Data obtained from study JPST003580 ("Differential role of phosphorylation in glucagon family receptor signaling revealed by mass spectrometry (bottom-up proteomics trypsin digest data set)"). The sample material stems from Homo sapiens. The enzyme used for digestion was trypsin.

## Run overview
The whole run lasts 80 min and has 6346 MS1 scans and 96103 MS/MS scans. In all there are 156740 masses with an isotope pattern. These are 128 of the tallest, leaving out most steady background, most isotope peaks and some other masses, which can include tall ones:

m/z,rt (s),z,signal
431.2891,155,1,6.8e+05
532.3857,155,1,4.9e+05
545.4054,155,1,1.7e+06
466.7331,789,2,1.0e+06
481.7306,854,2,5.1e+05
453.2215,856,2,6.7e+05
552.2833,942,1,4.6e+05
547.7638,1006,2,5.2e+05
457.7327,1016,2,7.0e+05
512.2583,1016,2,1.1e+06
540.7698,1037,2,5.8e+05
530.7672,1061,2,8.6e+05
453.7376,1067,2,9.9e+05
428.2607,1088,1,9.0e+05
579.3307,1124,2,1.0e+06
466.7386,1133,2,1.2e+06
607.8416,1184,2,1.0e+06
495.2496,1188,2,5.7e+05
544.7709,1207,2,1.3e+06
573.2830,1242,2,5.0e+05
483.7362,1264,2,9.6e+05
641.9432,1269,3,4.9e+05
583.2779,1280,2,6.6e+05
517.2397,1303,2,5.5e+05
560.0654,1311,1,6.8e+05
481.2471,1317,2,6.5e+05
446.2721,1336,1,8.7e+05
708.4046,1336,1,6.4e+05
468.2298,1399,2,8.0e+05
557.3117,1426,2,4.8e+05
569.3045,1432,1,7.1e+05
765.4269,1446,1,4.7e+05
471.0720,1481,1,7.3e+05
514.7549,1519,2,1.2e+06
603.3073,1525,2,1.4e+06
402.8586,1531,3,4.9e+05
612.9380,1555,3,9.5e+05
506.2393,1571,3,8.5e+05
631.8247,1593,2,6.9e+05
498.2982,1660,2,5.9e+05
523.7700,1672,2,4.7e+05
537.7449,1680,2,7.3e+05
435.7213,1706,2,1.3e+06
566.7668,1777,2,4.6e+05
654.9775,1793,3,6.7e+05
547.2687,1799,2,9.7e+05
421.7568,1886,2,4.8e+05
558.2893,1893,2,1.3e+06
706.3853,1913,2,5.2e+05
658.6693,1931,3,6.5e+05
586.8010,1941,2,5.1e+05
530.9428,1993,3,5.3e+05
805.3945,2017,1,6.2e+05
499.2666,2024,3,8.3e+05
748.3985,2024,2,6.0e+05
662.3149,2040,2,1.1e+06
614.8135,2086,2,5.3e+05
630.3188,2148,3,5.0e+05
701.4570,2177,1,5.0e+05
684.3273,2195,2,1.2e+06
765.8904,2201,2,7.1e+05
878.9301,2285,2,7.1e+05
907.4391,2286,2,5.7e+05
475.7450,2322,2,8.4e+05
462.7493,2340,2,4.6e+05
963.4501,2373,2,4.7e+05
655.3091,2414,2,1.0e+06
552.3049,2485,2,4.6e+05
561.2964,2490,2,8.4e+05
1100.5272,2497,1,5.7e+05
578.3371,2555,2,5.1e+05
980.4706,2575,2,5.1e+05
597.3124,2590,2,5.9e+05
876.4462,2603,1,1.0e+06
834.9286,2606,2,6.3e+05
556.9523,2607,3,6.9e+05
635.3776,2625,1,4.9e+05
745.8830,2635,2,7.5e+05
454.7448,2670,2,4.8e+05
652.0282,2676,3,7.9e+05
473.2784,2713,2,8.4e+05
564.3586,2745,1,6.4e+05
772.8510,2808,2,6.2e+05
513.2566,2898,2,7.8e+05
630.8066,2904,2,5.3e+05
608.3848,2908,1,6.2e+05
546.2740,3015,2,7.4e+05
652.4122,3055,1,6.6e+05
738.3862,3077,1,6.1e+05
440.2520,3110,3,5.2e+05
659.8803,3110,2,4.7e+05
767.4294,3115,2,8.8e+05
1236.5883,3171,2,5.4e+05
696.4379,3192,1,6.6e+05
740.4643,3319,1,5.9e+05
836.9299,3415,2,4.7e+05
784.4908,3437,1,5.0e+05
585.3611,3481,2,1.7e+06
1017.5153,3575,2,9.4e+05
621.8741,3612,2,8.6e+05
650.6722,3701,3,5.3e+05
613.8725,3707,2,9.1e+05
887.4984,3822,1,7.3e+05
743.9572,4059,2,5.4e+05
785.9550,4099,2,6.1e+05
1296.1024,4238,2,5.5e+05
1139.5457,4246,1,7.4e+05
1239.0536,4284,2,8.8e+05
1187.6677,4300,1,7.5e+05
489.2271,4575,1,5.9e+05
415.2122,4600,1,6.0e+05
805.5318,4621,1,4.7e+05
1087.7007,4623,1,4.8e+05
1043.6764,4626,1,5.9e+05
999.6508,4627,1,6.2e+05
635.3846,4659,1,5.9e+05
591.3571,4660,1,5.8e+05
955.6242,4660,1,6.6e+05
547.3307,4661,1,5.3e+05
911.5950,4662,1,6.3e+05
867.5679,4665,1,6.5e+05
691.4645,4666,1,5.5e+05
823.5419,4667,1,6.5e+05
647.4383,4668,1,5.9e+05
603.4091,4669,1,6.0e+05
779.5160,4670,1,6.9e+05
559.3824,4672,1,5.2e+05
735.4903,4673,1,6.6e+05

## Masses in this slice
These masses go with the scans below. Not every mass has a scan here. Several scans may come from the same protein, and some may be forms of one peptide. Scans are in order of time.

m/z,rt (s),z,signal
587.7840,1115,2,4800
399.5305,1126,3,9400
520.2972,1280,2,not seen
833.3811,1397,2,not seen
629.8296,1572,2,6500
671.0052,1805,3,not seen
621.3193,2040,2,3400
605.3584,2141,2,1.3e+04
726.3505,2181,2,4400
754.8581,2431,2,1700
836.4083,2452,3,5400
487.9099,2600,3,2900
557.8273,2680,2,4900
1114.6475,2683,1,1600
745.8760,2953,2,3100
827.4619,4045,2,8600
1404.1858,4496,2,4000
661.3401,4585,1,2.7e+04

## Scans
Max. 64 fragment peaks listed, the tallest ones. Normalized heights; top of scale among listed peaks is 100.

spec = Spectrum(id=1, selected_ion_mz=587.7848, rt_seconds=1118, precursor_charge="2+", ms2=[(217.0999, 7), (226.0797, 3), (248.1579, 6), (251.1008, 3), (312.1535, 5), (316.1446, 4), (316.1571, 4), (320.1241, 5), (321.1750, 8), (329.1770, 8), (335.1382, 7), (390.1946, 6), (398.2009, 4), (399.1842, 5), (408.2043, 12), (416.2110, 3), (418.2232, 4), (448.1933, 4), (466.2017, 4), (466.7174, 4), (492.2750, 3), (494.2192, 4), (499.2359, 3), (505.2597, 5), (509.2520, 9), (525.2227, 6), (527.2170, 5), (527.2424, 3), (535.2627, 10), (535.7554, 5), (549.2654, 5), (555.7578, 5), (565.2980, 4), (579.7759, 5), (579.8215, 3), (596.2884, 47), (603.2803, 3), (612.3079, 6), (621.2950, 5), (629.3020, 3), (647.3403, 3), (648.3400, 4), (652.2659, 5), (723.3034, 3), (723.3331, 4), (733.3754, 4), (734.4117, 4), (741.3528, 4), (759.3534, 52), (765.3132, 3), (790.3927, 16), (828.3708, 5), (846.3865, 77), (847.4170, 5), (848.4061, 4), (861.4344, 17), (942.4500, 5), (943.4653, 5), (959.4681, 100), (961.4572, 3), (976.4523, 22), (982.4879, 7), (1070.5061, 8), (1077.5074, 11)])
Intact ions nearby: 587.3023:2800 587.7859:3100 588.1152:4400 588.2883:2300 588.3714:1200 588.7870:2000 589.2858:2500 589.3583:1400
Peptide call: SQLSYSTSSSK, confident, 99%
From: Ankycorbin (RAI14, Q9P0K7)
Labelled peaks: 251.1008 int SY; 312.1535 b3-NH3; 321.1750 y3; 329.1770 b3; 390.1946 y4-H2O; 398.2009 b4-H2O; 399.1842 b4-NH3; 408.2043 y4; 416.2110 b4; 509.2520 y5; 535.2627 y10-H2O²⁺; 535.7554 y10-NH3²⁺; 596.2884 y6; 741.3528 y7-H2O; 759.3534 y7; 828.3708 y8-H2O; 846.3865 y8; 942.4500 y9-NH3; 959.4681 y9; 1070.5061 y10-NH3

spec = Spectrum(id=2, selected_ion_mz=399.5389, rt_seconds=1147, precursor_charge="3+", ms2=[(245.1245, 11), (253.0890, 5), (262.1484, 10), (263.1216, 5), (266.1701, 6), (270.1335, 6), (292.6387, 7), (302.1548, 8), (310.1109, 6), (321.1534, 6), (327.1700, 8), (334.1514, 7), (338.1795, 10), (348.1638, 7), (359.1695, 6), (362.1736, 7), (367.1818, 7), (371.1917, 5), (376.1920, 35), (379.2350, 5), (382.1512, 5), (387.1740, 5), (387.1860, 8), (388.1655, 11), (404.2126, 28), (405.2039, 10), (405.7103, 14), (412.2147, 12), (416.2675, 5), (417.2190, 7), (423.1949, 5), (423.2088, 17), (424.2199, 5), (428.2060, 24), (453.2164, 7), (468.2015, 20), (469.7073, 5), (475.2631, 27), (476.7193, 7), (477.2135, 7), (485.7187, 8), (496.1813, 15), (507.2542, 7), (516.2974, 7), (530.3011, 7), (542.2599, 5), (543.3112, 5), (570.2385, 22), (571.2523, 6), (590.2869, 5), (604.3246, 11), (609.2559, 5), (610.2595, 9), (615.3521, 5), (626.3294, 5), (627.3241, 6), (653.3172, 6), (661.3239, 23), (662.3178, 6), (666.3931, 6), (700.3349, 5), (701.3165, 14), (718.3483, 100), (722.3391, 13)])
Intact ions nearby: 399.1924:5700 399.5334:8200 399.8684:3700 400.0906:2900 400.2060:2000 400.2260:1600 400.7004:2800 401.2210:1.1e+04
Peptide call: LLDHGADVNSR, confident, 99%
From: Ankycorbin (RAI14, Q9P0K7)
Labelled peaks: 245.1245 y2-NH3; 262.1484 y2; 310.1109 int DHG; 359.1695 y3-NH3; 376.1920 y3; 423.1949 int LDHG; 428.2060 y8²⁺; 475.2631 y4; 485.7187 y9²⁺; 542.2599 y10²⁺; 590.2869 y5; 661.3239 y6; 700.3349 y7-H2O; 701.3165 y7-NH3; 718.3483 y7; 722.3391 b7

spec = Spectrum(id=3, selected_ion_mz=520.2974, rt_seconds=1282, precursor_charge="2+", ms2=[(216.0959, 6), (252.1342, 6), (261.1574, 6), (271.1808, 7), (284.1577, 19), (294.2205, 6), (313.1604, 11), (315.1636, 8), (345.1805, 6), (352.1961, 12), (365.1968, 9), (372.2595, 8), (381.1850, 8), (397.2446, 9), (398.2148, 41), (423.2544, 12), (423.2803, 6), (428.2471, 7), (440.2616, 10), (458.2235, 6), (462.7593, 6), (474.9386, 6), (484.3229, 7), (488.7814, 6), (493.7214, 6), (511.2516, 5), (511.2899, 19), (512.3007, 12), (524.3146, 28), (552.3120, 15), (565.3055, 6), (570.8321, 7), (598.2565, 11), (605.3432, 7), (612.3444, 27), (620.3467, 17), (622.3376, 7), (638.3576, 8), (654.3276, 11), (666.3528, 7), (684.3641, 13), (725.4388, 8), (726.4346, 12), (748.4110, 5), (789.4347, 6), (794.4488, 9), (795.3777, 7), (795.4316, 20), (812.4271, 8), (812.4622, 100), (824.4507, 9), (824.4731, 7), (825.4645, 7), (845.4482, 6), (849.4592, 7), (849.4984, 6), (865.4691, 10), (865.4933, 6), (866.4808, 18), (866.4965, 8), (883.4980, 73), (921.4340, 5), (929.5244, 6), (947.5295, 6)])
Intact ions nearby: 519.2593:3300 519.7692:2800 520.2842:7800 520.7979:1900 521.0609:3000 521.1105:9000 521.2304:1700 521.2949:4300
Peptide call: (cam)-VASLTLHNK, fairly confident, 90%
From: Ankycorbin (RAI14, Q9P0K7)
Labelled peaks: 261.1574 y2; 315.1636 b3; 352.1961 int TLH; 381.1850 y3-NH3; 398.2148 y3; 428.2471 b4; 511.2899 y4; 612.3444 y5; 725.4388 y6; 794.4488 y7-H2O; 795.4316 y7-NH3; 812.4622 y7; 865.4933 y8-H2O; 866.4808 y8-NH3; 883.4980 y8

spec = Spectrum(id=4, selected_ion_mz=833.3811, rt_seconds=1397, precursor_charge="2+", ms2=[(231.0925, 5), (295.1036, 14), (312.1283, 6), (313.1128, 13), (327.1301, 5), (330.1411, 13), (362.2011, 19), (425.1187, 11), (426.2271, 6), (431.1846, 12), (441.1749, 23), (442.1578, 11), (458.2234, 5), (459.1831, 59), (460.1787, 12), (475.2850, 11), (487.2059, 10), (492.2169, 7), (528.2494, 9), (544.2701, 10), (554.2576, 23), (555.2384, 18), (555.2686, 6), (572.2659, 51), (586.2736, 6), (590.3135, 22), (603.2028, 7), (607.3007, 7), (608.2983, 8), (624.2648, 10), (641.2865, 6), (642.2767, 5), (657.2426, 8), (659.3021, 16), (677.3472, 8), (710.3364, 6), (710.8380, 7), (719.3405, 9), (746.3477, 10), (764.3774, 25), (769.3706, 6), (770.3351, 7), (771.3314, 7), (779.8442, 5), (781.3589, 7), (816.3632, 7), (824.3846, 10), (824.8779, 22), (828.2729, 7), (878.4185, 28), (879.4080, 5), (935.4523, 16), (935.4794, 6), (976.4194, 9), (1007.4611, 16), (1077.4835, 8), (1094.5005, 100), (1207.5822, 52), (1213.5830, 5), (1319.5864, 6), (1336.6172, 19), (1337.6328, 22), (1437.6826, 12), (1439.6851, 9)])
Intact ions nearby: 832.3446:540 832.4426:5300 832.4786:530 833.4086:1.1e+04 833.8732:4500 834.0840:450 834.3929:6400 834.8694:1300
Peptide call: NNTEISENSSDLSQK, confident, 99%
From: Ankycorbin (RAI14, Q9P0K7)
Labelled peaks: 312.1283 b3-H2O; 313.1128 b3-NH3; 330.1411 b3; 362.2011 y3; 431.1846 a4; 441.1749 b4-H2O; 442.1578 b4-NH3; 458.2234 int NTEI; 459.1831 b4; 475.2850 y4; 544.2701 a5; 554.2576 b5-H2O; 555.2384 b5-NH3; 572.2659 b5; 590.3135 y5; 641.2865 b6-H2O; 642.2767 b6-NH3; 659.3021 b6; 677.3472 y6; 710.3364 y13-H2O²⁺; 710.8380 y13-H2O²⁺ isotope; 719.3405 y13²⁺; 764.3774 y7; 770.3351 b7-H2O; 824.3846 precursor-H2O²⁺; 824.8779 precursor-NH3²⁺; 878.4185 y8; 1007.4611 y9; 1077.4835 y10-NH3; 1094.5005 y10; 1207.5822 y11; 1319.5864 y12-NH3; 1336.6172 y12; 1437.6826 y13

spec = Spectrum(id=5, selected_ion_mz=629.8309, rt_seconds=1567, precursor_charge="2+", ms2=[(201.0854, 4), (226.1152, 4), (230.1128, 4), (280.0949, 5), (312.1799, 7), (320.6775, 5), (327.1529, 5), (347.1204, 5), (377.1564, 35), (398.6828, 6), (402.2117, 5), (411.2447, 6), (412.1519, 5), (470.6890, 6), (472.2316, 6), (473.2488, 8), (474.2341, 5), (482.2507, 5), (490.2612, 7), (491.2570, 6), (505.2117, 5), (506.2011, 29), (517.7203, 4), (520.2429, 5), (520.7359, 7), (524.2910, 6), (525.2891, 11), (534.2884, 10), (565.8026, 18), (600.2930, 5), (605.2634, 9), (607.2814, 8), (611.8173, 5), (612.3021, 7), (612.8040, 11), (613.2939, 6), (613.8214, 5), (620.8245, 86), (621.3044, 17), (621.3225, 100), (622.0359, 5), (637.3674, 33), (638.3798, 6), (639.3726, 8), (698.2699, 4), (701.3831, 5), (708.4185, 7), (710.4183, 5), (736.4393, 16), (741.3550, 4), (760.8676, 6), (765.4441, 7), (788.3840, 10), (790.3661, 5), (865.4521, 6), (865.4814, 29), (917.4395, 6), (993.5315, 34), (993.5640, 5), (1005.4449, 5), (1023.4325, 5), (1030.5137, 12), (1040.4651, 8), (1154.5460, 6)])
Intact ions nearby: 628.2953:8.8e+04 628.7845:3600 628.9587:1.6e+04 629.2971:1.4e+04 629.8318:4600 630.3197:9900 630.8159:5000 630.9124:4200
Peptide call: QHQEVISVYR, confident, 99%
From: Ankycorbin (RAI14, Q9P0K7)
Labelled peaks: 377.1564 b3-NH3; 505.2117 b4-H2O; 506.2011 b4-NH3; 524.2910 y4; 565.8026 y9²⁺; 605.2634 b5-NH3; 620.8245 precursor-H2O²⁺; 621.3225 precursor-NH3²⁺; 637.3674 y5; 736.4393 y6; 865.4814 y7; 993.5315 y8

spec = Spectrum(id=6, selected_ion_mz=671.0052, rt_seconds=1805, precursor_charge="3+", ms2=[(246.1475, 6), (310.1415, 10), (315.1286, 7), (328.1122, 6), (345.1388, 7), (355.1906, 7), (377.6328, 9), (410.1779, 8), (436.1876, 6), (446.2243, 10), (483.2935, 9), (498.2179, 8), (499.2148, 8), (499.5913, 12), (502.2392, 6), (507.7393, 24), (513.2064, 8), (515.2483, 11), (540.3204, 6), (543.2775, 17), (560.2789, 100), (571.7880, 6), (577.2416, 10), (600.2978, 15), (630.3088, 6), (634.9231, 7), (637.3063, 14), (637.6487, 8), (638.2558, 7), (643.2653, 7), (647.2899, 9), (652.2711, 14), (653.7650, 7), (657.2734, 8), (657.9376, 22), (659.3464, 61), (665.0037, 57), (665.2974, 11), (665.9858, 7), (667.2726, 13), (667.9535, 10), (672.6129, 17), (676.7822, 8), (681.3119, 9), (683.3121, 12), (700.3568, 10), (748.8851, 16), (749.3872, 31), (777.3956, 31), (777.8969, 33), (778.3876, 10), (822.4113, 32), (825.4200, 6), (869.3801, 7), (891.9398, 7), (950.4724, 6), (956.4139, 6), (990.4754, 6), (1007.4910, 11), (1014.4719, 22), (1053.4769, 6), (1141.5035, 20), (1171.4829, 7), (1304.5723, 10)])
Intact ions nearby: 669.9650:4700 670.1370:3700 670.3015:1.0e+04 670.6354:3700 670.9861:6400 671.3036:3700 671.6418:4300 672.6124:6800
Peptide call: QTDLGPSLGKPGETSPPDSK, confident, 99%
From: Ankycorbin (RAI14, Q9P0K7)
Labelled peaks: 310.1415 int PPD; 328.1122 b3-NH3; 345.1388 b3; 446.2243 y4; 483.2935 int PSLGK; 498.2179 b5-NH3; 507.7393 y10²⁺; 515.2483 b5; 543.2775 y5; 571.7880 y11²⁺; 600.2978 y12²⁺; 630.3088 y6; 665.0037 precursor-H2O³⁺; 700.3568 y14²⁺; 748.8851 y15²⁺; 777.3956 y16²⁺; 777.8969 y16²⁺ isotope; 825.4200 y17-NH3²⁺; 1014.4719 y10

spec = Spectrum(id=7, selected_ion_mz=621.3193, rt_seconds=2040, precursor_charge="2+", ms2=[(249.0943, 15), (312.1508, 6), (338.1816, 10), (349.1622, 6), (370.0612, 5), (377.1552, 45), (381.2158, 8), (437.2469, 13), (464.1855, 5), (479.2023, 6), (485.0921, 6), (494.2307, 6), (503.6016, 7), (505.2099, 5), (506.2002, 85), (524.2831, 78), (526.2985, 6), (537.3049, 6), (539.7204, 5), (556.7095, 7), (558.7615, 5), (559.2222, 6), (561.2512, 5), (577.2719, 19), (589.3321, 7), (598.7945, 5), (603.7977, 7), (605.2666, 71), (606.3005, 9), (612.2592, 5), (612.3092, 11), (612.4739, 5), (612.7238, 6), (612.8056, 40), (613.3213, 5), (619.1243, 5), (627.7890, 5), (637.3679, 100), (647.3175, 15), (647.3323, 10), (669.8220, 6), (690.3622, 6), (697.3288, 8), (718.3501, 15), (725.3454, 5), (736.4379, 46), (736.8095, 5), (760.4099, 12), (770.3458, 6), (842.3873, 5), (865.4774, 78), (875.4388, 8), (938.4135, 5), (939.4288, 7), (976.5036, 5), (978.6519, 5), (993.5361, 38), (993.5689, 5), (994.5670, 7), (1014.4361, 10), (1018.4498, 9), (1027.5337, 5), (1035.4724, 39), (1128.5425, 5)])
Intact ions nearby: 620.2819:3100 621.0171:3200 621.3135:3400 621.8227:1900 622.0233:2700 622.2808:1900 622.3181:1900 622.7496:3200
Compared with scan 5, the neutral mass is about 17.02 Da lighter. The peaks in common include that scan's y4, y5, y6, y7 and y8.
Peptide call: (pyro)-QHQEVISVYR, confident, 99%
From: Ankycorbin (RAI14, Q9P0K7)
Labelled peaks: 249.0943 b2; 338.1816 y2; 349.1622 a3; 377.1552 b3; 437.2469 y3; 506.2002 b4; 524.2831 y4; 577.2719 a5; 605.2666 b5; 612.3092 precursor-H2O²⁺; 612.8056 precursor-NH3²⁺; 637.3679 y5; 718.3501 b6; 736.4379 y6; 865.4774 y7; 976.5036 y8-NH3; 993.5361 y8

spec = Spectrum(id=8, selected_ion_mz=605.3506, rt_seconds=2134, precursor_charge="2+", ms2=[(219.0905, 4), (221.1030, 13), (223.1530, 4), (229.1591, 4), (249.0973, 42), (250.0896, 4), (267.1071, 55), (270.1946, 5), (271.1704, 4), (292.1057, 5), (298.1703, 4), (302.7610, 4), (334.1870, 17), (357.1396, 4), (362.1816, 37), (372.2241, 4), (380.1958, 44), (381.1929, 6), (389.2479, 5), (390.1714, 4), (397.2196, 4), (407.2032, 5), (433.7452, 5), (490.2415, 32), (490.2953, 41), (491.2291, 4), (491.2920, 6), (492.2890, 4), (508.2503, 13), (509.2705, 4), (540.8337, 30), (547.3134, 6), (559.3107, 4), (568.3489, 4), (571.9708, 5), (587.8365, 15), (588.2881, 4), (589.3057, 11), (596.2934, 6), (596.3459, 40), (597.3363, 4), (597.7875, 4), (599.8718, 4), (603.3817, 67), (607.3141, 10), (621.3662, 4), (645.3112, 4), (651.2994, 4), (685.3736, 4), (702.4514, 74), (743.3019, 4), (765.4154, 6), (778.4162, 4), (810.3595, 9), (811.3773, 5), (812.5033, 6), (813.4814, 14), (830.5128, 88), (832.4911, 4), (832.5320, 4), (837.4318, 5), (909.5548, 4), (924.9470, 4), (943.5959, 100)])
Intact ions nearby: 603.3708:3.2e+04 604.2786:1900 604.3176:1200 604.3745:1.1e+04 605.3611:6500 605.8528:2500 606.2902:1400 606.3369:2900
Peptide call: EHLQVITTLR, confident, 99%
From: Ankycorbin (RAI14, Q9P0K7)
Labelled peaks: 249.0973 b2-H2O; 267.1071 b2; 270.1946 y2-H2O; 362.1816 b3-H2O; 372.2241 y3-NH3; 380.1958 b3; 389.2479 y3; 490.2415 b4-H2O; 490.2953 y4; 491.2291 b4-NH3; 508.2503 b4; 540.8337 y9²⁺; 589.3057 b5-H2O; 596.3459 precursor-H2O²⁺; 603.3817 y5; 607.3141 b5; 702.4514 y6; 812.5033 y7-H2O; 813.4814 y7-NH3; 830.5128 y7; 943.5959 y8

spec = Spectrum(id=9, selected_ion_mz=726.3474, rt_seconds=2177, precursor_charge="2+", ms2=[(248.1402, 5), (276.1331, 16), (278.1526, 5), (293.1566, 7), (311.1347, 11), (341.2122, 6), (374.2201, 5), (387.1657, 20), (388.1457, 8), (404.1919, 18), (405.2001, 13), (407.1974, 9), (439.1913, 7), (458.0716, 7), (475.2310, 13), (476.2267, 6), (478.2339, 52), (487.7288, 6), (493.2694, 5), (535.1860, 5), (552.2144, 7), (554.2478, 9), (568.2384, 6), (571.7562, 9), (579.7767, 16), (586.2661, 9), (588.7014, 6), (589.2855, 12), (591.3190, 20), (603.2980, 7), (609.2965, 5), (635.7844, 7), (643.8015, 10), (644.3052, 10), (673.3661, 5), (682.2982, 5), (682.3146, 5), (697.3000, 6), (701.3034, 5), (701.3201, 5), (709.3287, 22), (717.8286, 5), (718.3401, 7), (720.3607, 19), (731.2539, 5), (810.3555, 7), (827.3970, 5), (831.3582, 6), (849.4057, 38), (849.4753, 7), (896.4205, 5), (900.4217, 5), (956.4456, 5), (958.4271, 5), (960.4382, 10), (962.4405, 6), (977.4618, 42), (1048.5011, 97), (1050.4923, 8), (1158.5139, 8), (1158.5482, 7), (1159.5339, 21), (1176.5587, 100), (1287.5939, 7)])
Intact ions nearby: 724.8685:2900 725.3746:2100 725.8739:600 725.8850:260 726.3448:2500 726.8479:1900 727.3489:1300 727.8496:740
Peptide call: FQQAQEELAEMK, confident, 99%
From: Ankycorbin (RAI14, Q9P0K7)
Labelled peaks: 248.1402 a2; 276.1331 b2; 278.1526 y2; 387.1657 b3-NH3; 404.1919 b3; 407.1974 y3; 475.2310 b4; 478.2339 y4; 579.7767 y10-H2O²⁺; 586.2661 b5-NH3; 591.3190 y5; 643.8015 y11-H2O²⁺; 644.3052 y11-NH3²⁺; 717.8286 precursor-NH3²⁺; 720.3607 y6; 849.4057 y7; 956.4456 b8-H2O; 960.4382 y8-NH3; 977.4618 y8; 1048.5011 y9; 1158.5482 y10-H2O; 1159.5339 y10-NH3; 1176.5587 y10; 1287.5939 y11-NH3

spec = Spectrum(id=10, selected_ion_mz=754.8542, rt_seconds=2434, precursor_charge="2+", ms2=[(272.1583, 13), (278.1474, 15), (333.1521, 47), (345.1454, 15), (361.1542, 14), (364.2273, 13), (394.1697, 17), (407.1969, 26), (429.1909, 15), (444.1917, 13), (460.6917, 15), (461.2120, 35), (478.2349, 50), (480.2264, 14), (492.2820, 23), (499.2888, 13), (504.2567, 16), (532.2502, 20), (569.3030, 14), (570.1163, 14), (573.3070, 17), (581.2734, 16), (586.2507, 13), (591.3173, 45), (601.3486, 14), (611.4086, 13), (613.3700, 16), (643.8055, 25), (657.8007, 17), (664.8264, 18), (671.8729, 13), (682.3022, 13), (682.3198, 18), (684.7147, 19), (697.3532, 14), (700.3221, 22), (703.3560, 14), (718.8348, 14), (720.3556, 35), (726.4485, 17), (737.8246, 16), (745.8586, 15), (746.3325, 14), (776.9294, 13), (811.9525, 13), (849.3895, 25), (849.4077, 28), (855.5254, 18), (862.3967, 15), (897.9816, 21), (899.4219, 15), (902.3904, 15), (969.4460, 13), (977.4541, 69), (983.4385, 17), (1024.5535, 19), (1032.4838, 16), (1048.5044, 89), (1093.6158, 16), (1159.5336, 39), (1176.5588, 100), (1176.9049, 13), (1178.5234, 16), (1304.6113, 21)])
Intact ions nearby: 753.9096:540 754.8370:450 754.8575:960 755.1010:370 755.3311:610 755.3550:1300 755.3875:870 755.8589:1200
Against scan 9, the neutral mass is about 57.01 Da heavier. Recurring here: scan 9's y3, y4, y5, y6, y7, y8, y9 and y10. Moved by the same mass: scan 9's b2 to 333.1521, b3 to 461.2120, b4 to 532.2502.
Peptide call: (cam)-FQQAQEELAEMK, fairly confident, 85%
From: Ankycorbin (RAI14, Q9P0K7)
Labelled peaks: 333.1521 b2; 407.1969 y3; 444.1917 b3-NH3; 461.2120 b3; 478.2349 y4; 480.2264 y8-H2O²⁺; 504.2567 a4; 532.2502 b4; 573.3070 y5-H2O; 591.3173 y5; 643.8055 y11-H2O²⁺; 720.3556 y6; 745.8586 precursor-H2O²⁺; 746.3325 precursor-NH3²⁺; 849.4077 y7; 977.4541 y8; 1048.5044 y9; 1159.5336 y10-NH3; 1176.5588 y10; 1304.6113 y11

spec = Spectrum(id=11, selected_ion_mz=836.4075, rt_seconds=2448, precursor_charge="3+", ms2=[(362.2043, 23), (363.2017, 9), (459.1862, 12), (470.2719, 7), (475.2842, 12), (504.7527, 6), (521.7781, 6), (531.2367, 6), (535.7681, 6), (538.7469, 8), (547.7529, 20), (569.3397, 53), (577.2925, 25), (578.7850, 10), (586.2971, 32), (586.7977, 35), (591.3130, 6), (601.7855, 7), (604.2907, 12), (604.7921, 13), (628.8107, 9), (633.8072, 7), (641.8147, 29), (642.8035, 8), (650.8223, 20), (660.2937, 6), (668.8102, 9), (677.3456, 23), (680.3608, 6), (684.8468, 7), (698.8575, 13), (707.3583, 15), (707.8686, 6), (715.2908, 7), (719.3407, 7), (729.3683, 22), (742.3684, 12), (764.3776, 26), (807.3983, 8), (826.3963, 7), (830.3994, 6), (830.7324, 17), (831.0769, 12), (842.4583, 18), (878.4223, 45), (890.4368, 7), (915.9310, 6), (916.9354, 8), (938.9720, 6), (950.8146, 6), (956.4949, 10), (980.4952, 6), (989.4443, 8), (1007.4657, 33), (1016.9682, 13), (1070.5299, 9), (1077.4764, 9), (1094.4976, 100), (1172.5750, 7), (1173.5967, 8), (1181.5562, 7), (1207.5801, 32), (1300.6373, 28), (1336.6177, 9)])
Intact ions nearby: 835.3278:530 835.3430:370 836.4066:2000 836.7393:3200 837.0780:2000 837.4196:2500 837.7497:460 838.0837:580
Compared with scan 4, this peptide measures about 841.45 Da heavier. The peaks in common include that scan's y6, y7, y8, y9, y10, y11, y12 and y13²⁺. Shifted by that mass: scan 4's b4 to 1300.6373 (b11 here).
Peptide call: RAELVC(cam)LNNTEISENSSDLSQK, confident, 99%
From: Ankycorbin (RAI14, Q9P0K7)
Labelled peaks: 362.2043 y3; 459.1862 int NNTE; 470.2719 b4; 475.2842 y4; 535.7681 b9²⁺; 538.7469 y10-H2O²⁺; 547.7529 y10²⁺; 569.3397 b5; 577.2925 b10-H2O²⁺; 586.2971 b10²⁺; 586.7977 b10²⁺ isotope; 604.2907 y11²⁺; 604.7921 y11²⁺ isotope; 641.8147 b11-H2O²⁺; 650.8223 b11²⁺; 660.2937 y12-NH3²⁺; 668.8102 y12²⁺; 677.3456 y6; 698.8575 b12-NH3²⁺; 707.3583 b12²⁺; 719.3407 y13²⁺; 729.3683 b6; 742.3684 b13-NH3²⁺; 764.3776 y7; 830.3994 precursor-H2O³⁺; 830.7324 precursor-NH3³⁺; 842.4583 b7; 878.4223 y8; 915.9310 b16²⁺; 956.4949 b8; 989.4443 y9-H2O; 1007.4657 y9; 1016.9682 b18²⁺; 1070.5299 b9; 1077.4764 y10-NH3; 1094.4976 y10; 1207.5801 y11; 1300.6373 b11; 1336.6177 y12

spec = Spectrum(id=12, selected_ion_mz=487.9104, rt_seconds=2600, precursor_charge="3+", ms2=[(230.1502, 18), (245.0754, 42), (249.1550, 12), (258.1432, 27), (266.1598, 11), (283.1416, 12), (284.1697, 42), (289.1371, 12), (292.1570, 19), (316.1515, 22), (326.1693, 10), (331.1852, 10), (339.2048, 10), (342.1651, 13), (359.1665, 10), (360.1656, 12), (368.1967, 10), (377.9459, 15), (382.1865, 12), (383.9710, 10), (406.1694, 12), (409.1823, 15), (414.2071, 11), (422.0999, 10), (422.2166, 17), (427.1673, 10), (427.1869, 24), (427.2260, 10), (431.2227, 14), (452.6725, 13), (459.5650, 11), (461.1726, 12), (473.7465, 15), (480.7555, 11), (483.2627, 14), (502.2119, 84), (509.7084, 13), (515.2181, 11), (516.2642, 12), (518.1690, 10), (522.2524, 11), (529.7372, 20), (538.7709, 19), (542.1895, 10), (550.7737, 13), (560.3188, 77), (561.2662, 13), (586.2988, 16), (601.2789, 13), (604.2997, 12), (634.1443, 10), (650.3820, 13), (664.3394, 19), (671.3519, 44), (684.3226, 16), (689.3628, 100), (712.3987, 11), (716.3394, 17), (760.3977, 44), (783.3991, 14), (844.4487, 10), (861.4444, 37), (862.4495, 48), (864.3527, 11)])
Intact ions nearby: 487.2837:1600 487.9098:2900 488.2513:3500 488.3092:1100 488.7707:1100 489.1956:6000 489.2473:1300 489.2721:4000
Peptide call: (cam)-SLEDVTAEYIHK, leaning, 70%
From: Ankycorbin (RAI14, Q9P0K7), if the peptide is right
Labelled peaks: 230.1502 a2; 245.0754 int ED; 258.1432 b2; 266.1598 y2-H2O; 284.1697 y2; 422.2166 y7-H2O²⁺; 431.2227 y7²⁺; 480.7555 y8²⁺; 502.2119 b4; 560.3188 y4; 601.2789 b5; 671.3519 y5-H2O; 684.3226 b6-H2O; 689.3628 y5; 760.3977 y6; 861.4444 y7

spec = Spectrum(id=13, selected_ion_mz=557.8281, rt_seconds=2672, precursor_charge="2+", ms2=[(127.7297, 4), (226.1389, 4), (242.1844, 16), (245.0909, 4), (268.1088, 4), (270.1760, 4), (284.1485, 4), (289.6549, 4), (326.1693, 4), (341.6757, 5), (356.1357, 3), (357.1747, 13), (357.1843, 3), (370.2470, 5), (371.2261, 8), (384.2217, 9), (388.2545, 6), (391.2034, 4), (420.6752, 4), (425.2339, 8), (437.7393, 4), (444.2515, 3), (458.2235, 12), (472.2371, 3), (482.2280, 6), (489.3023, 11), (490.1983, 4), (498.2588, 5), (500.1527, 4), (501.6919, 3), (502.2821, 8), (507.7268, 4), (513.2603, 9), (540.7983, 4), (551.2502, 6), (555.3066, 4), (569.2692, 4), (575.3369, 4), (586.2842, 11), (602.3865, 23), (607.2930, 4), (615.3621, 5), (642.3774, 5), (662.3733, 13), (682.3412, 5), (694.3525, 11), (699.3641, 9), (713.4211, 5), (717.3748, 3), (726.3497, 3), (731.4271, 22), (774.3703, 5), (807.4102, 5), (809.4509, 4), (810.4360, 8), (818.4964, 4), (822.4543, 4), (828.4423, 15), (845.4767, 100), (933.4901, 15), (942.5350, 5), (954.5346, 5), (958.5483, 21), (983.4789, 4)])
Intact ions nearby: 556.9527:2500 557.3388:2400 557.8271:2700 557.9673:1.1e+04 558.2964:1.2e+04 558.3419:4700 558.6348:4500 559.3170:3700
Peptide call: (cam)-VLNELTQLK, fairly confident, 85%
From: Ankycorbin (RAI14, Q9P0K7)
Labelled peaks: 242.1844 a2; 270.1760 b2; 357.1747 int LNE; 371.2261 y3-NH3; 384.2217 b3; 388.2545 y3; 458.2235 int NELT; 472.2371 int ELTQ; 489.3023 y4; 513.2603 b4; 602.3865 y5; 713.4211 y6-H2O; 731.4271 y6; 828.4423 y7-NH3; 845.4767 y7; 958.5483 y8

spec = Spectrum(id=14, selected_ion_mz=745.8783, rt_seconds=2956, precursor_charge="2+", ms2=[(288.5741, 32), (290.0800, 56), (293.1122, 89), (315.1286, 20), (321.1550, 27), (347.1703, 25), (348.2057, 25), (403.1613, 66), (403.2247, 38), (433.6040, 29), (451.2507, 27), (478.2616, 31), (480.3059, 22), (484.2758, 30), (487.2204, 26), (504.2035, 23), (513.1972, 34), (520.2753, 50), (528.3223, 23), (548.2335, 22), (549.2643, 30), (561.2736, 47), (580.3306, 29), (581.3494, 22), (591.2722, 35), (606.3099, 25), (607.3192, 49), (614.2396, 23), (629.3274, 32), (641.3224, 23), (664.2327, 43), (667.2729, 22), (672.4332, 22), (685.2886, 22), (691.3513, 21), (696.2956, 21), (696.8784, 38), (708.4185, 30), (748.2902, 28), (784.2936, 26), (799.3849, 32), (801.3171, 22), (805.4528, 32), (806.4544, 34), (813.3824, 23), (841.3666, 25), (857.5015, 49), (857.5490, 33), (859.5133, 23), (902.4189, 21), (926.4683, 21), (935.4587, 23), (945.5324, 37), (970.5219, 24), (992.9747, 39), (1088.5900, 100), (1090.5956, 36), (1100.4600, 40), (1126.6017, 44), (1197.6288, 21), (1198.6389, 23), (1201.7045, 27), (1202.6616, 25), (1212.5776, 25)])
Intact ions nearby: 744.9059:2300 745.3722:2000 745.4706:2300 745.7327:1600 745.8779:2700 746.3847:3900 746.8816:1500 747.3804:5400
Peptide call: C(cam)EIGSSNAVEALIK, leaning, 70%
From: Ankycorbin (RAI14, Q9P0K7), if the peptide is right
Labelled peaks: 290.0800 b2; 403.1613 b3; 672.4332 y6; 748.2902 b7; 801.3171 b8-H2O; 857.5015 y8; 1088.5900 y11; 1100.4600 b11-H2O

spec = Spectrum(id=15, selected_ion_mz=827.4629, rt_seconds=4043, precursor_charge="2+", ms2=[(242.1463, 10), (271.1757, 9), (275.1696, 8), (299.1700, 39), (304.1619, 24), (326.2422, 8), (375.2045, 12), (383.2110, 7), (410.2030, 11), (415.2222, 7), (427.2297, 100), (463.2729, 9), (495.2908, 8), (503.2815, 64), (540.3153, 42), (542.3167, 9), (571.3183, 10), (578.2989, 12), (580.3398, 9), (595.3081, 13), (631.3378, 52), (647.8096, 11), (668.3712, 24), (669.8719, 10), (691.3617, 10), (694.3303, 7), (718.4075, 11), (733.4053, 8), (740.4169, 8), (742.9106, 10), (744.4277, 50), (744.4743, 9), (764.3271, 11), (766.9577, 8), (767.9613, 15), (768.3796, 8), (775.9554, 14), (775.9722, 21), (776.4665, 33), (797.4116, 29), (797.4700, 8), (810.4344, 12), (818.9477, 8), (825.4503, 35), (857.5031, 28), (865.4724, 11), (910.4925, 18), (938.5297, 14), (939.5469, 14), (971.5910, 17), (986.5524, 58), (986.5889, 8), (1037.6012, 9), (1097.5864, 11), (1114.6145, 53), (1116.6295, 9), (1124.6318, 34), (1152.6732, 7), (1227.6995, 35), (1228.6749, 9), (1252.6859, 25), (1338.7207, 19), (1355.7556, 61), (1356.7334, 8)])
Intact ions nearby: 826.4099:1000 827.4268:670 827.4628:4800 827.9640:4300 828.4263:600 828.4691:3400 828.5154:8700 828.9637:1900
Peptide call: (cam)-IQQLQEILQDLQK, leaning, 75%
From: Ankycorbin (RAI14, Q9P0K7), if the peptide is right
Labelled peaks: 271.1757 a2; 275.1696 y2; 299.1700 b2; 410.2030 b3-NH3; 427.2297 b3; 503.2815 y4; 540.3153 b4; 631.3378 y5; 668.3712 b5; 669.8719 y11-NH3²⁺; 733.4053 y12-H2O²⁺; 744.4277 y6; 797.4116 b6; 818.9477 precursor-NH3²⁺; 857.5031 y7; 910.4925 b7; 986.5524 y8; 1097.5864 y9-NH3; 1114.6145 y9; 1227.6995 y10; 1338.7207 y11-NH3; 1355.7556 y11

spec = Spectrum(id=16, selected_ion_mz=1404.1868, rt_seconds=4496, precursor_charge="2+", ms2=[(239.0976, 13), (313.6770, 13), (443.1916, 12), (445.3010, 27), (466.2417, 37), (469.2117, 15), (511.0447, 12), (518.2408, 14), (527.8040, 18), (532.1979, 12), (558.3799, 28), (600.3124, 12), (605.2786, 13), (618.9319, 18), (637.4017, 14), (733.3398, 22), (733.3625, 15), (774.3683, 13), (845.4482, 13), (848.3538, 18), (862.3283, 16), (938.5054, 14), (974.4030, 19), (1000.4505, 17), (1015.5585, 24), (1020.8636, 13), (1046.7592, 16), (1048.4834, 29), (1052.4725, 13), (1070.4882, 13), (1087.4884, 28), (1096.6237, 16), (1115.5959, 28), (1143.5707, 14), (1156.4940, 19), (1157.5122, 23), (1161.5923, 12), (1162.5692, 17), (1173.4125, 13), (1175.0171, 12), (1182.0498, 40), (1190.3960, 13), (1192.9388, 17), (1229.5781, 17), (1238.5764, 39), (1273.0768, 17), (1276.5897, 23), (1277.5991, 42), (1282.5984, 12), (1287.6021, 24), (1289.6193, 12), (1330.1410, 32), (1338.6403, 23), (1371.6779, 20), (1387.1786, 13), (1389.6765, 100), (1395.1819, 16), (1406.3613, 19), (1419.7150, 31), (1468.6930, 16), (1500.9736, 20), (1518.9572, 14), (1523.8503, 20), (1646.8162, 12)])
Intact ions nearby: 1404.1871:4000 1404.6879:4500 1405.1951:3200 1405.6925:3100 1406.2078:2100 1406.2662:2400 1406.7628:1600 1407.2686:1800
Peptide call: LSDSTTGADSLLDISSEADQQDLLSLL, fairly confident, 90%
From: Ankycorbin (RAI14, Q9P0K7)
Labelled peaks: 443.1916 int ADQQ; 445.3010 y4; 558.3799 y5; 605.2786 b6; 733.3398 b8; 848.3538 b9; 1048.4834 b11; 1115.5959 y10; 1143.5707 b12-H2O; 1276.5897 b13; 1371.6779 b14-H2O; 1389.6765 b14; 1395.1819 precursor-H2O²⁺; 1646.8162 y15

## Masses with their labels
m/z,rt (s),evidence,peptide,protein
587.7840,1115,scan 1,SQLSYSTSSSK,RAI14
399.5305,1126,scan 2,LLDHGADVNSR,RAI14
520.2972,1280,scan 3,(cam)-VASLTLHNK,RAI14
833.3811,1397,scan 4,NNTEISENSSDLSQK,RAI14
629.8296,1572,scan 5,QHQEVISVYR,RAI14
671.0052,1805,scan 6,QTDLGPSLGKPGETSPPDSK,RAI14
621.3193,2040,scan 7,(pyro)-QHQEVISVYR,RAI14
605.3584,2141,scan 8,EHLQVITTLR,RAI14
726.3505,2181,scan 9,FQQAQEELAEMK,RAI14
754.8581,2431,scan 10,(cam)-FQQAQEELAEMK,RAI14
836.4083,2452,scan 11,RAELVC(cam)LNNTEISENSSDLSQK,RAI14
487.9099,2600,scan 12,(cam)-SLEDVTAEYIHK (uncertain),"RAI14, if the peptide is right"
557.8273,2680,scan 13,(cam)-VLNELTQLK,RAI14
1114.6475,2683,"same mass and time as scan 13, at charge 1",(cam)-VLNELTQLK,RAI14
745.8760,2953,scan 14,C(cam)EIGSSNAVEALIK (uncertain),"RAI14, if the peptide is right"
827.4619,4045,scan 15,(cam)-IQQLQEILQDLQK (uncertain),"RAI14, if the peptide is right"
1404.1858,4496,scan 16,LSDSTTGADSLLDISSEADQQDLLSLL,RAI14
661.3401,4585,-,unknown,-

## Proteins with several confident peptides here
- Scans 1, 2, 3, 4, 5, 6, 7, 8, 9, 10, 11, 13 and 16: 11 peptides of Ankycorbin (RAI14, Q9P0K7). These scans cover residues 171-181, 326-352, 356-364, 391-410, 463-484, 709-717, 732-741, 856-867, 902-912 and 938-947 of its 980 residues. Scans 12, 14 and 15 may belong here too.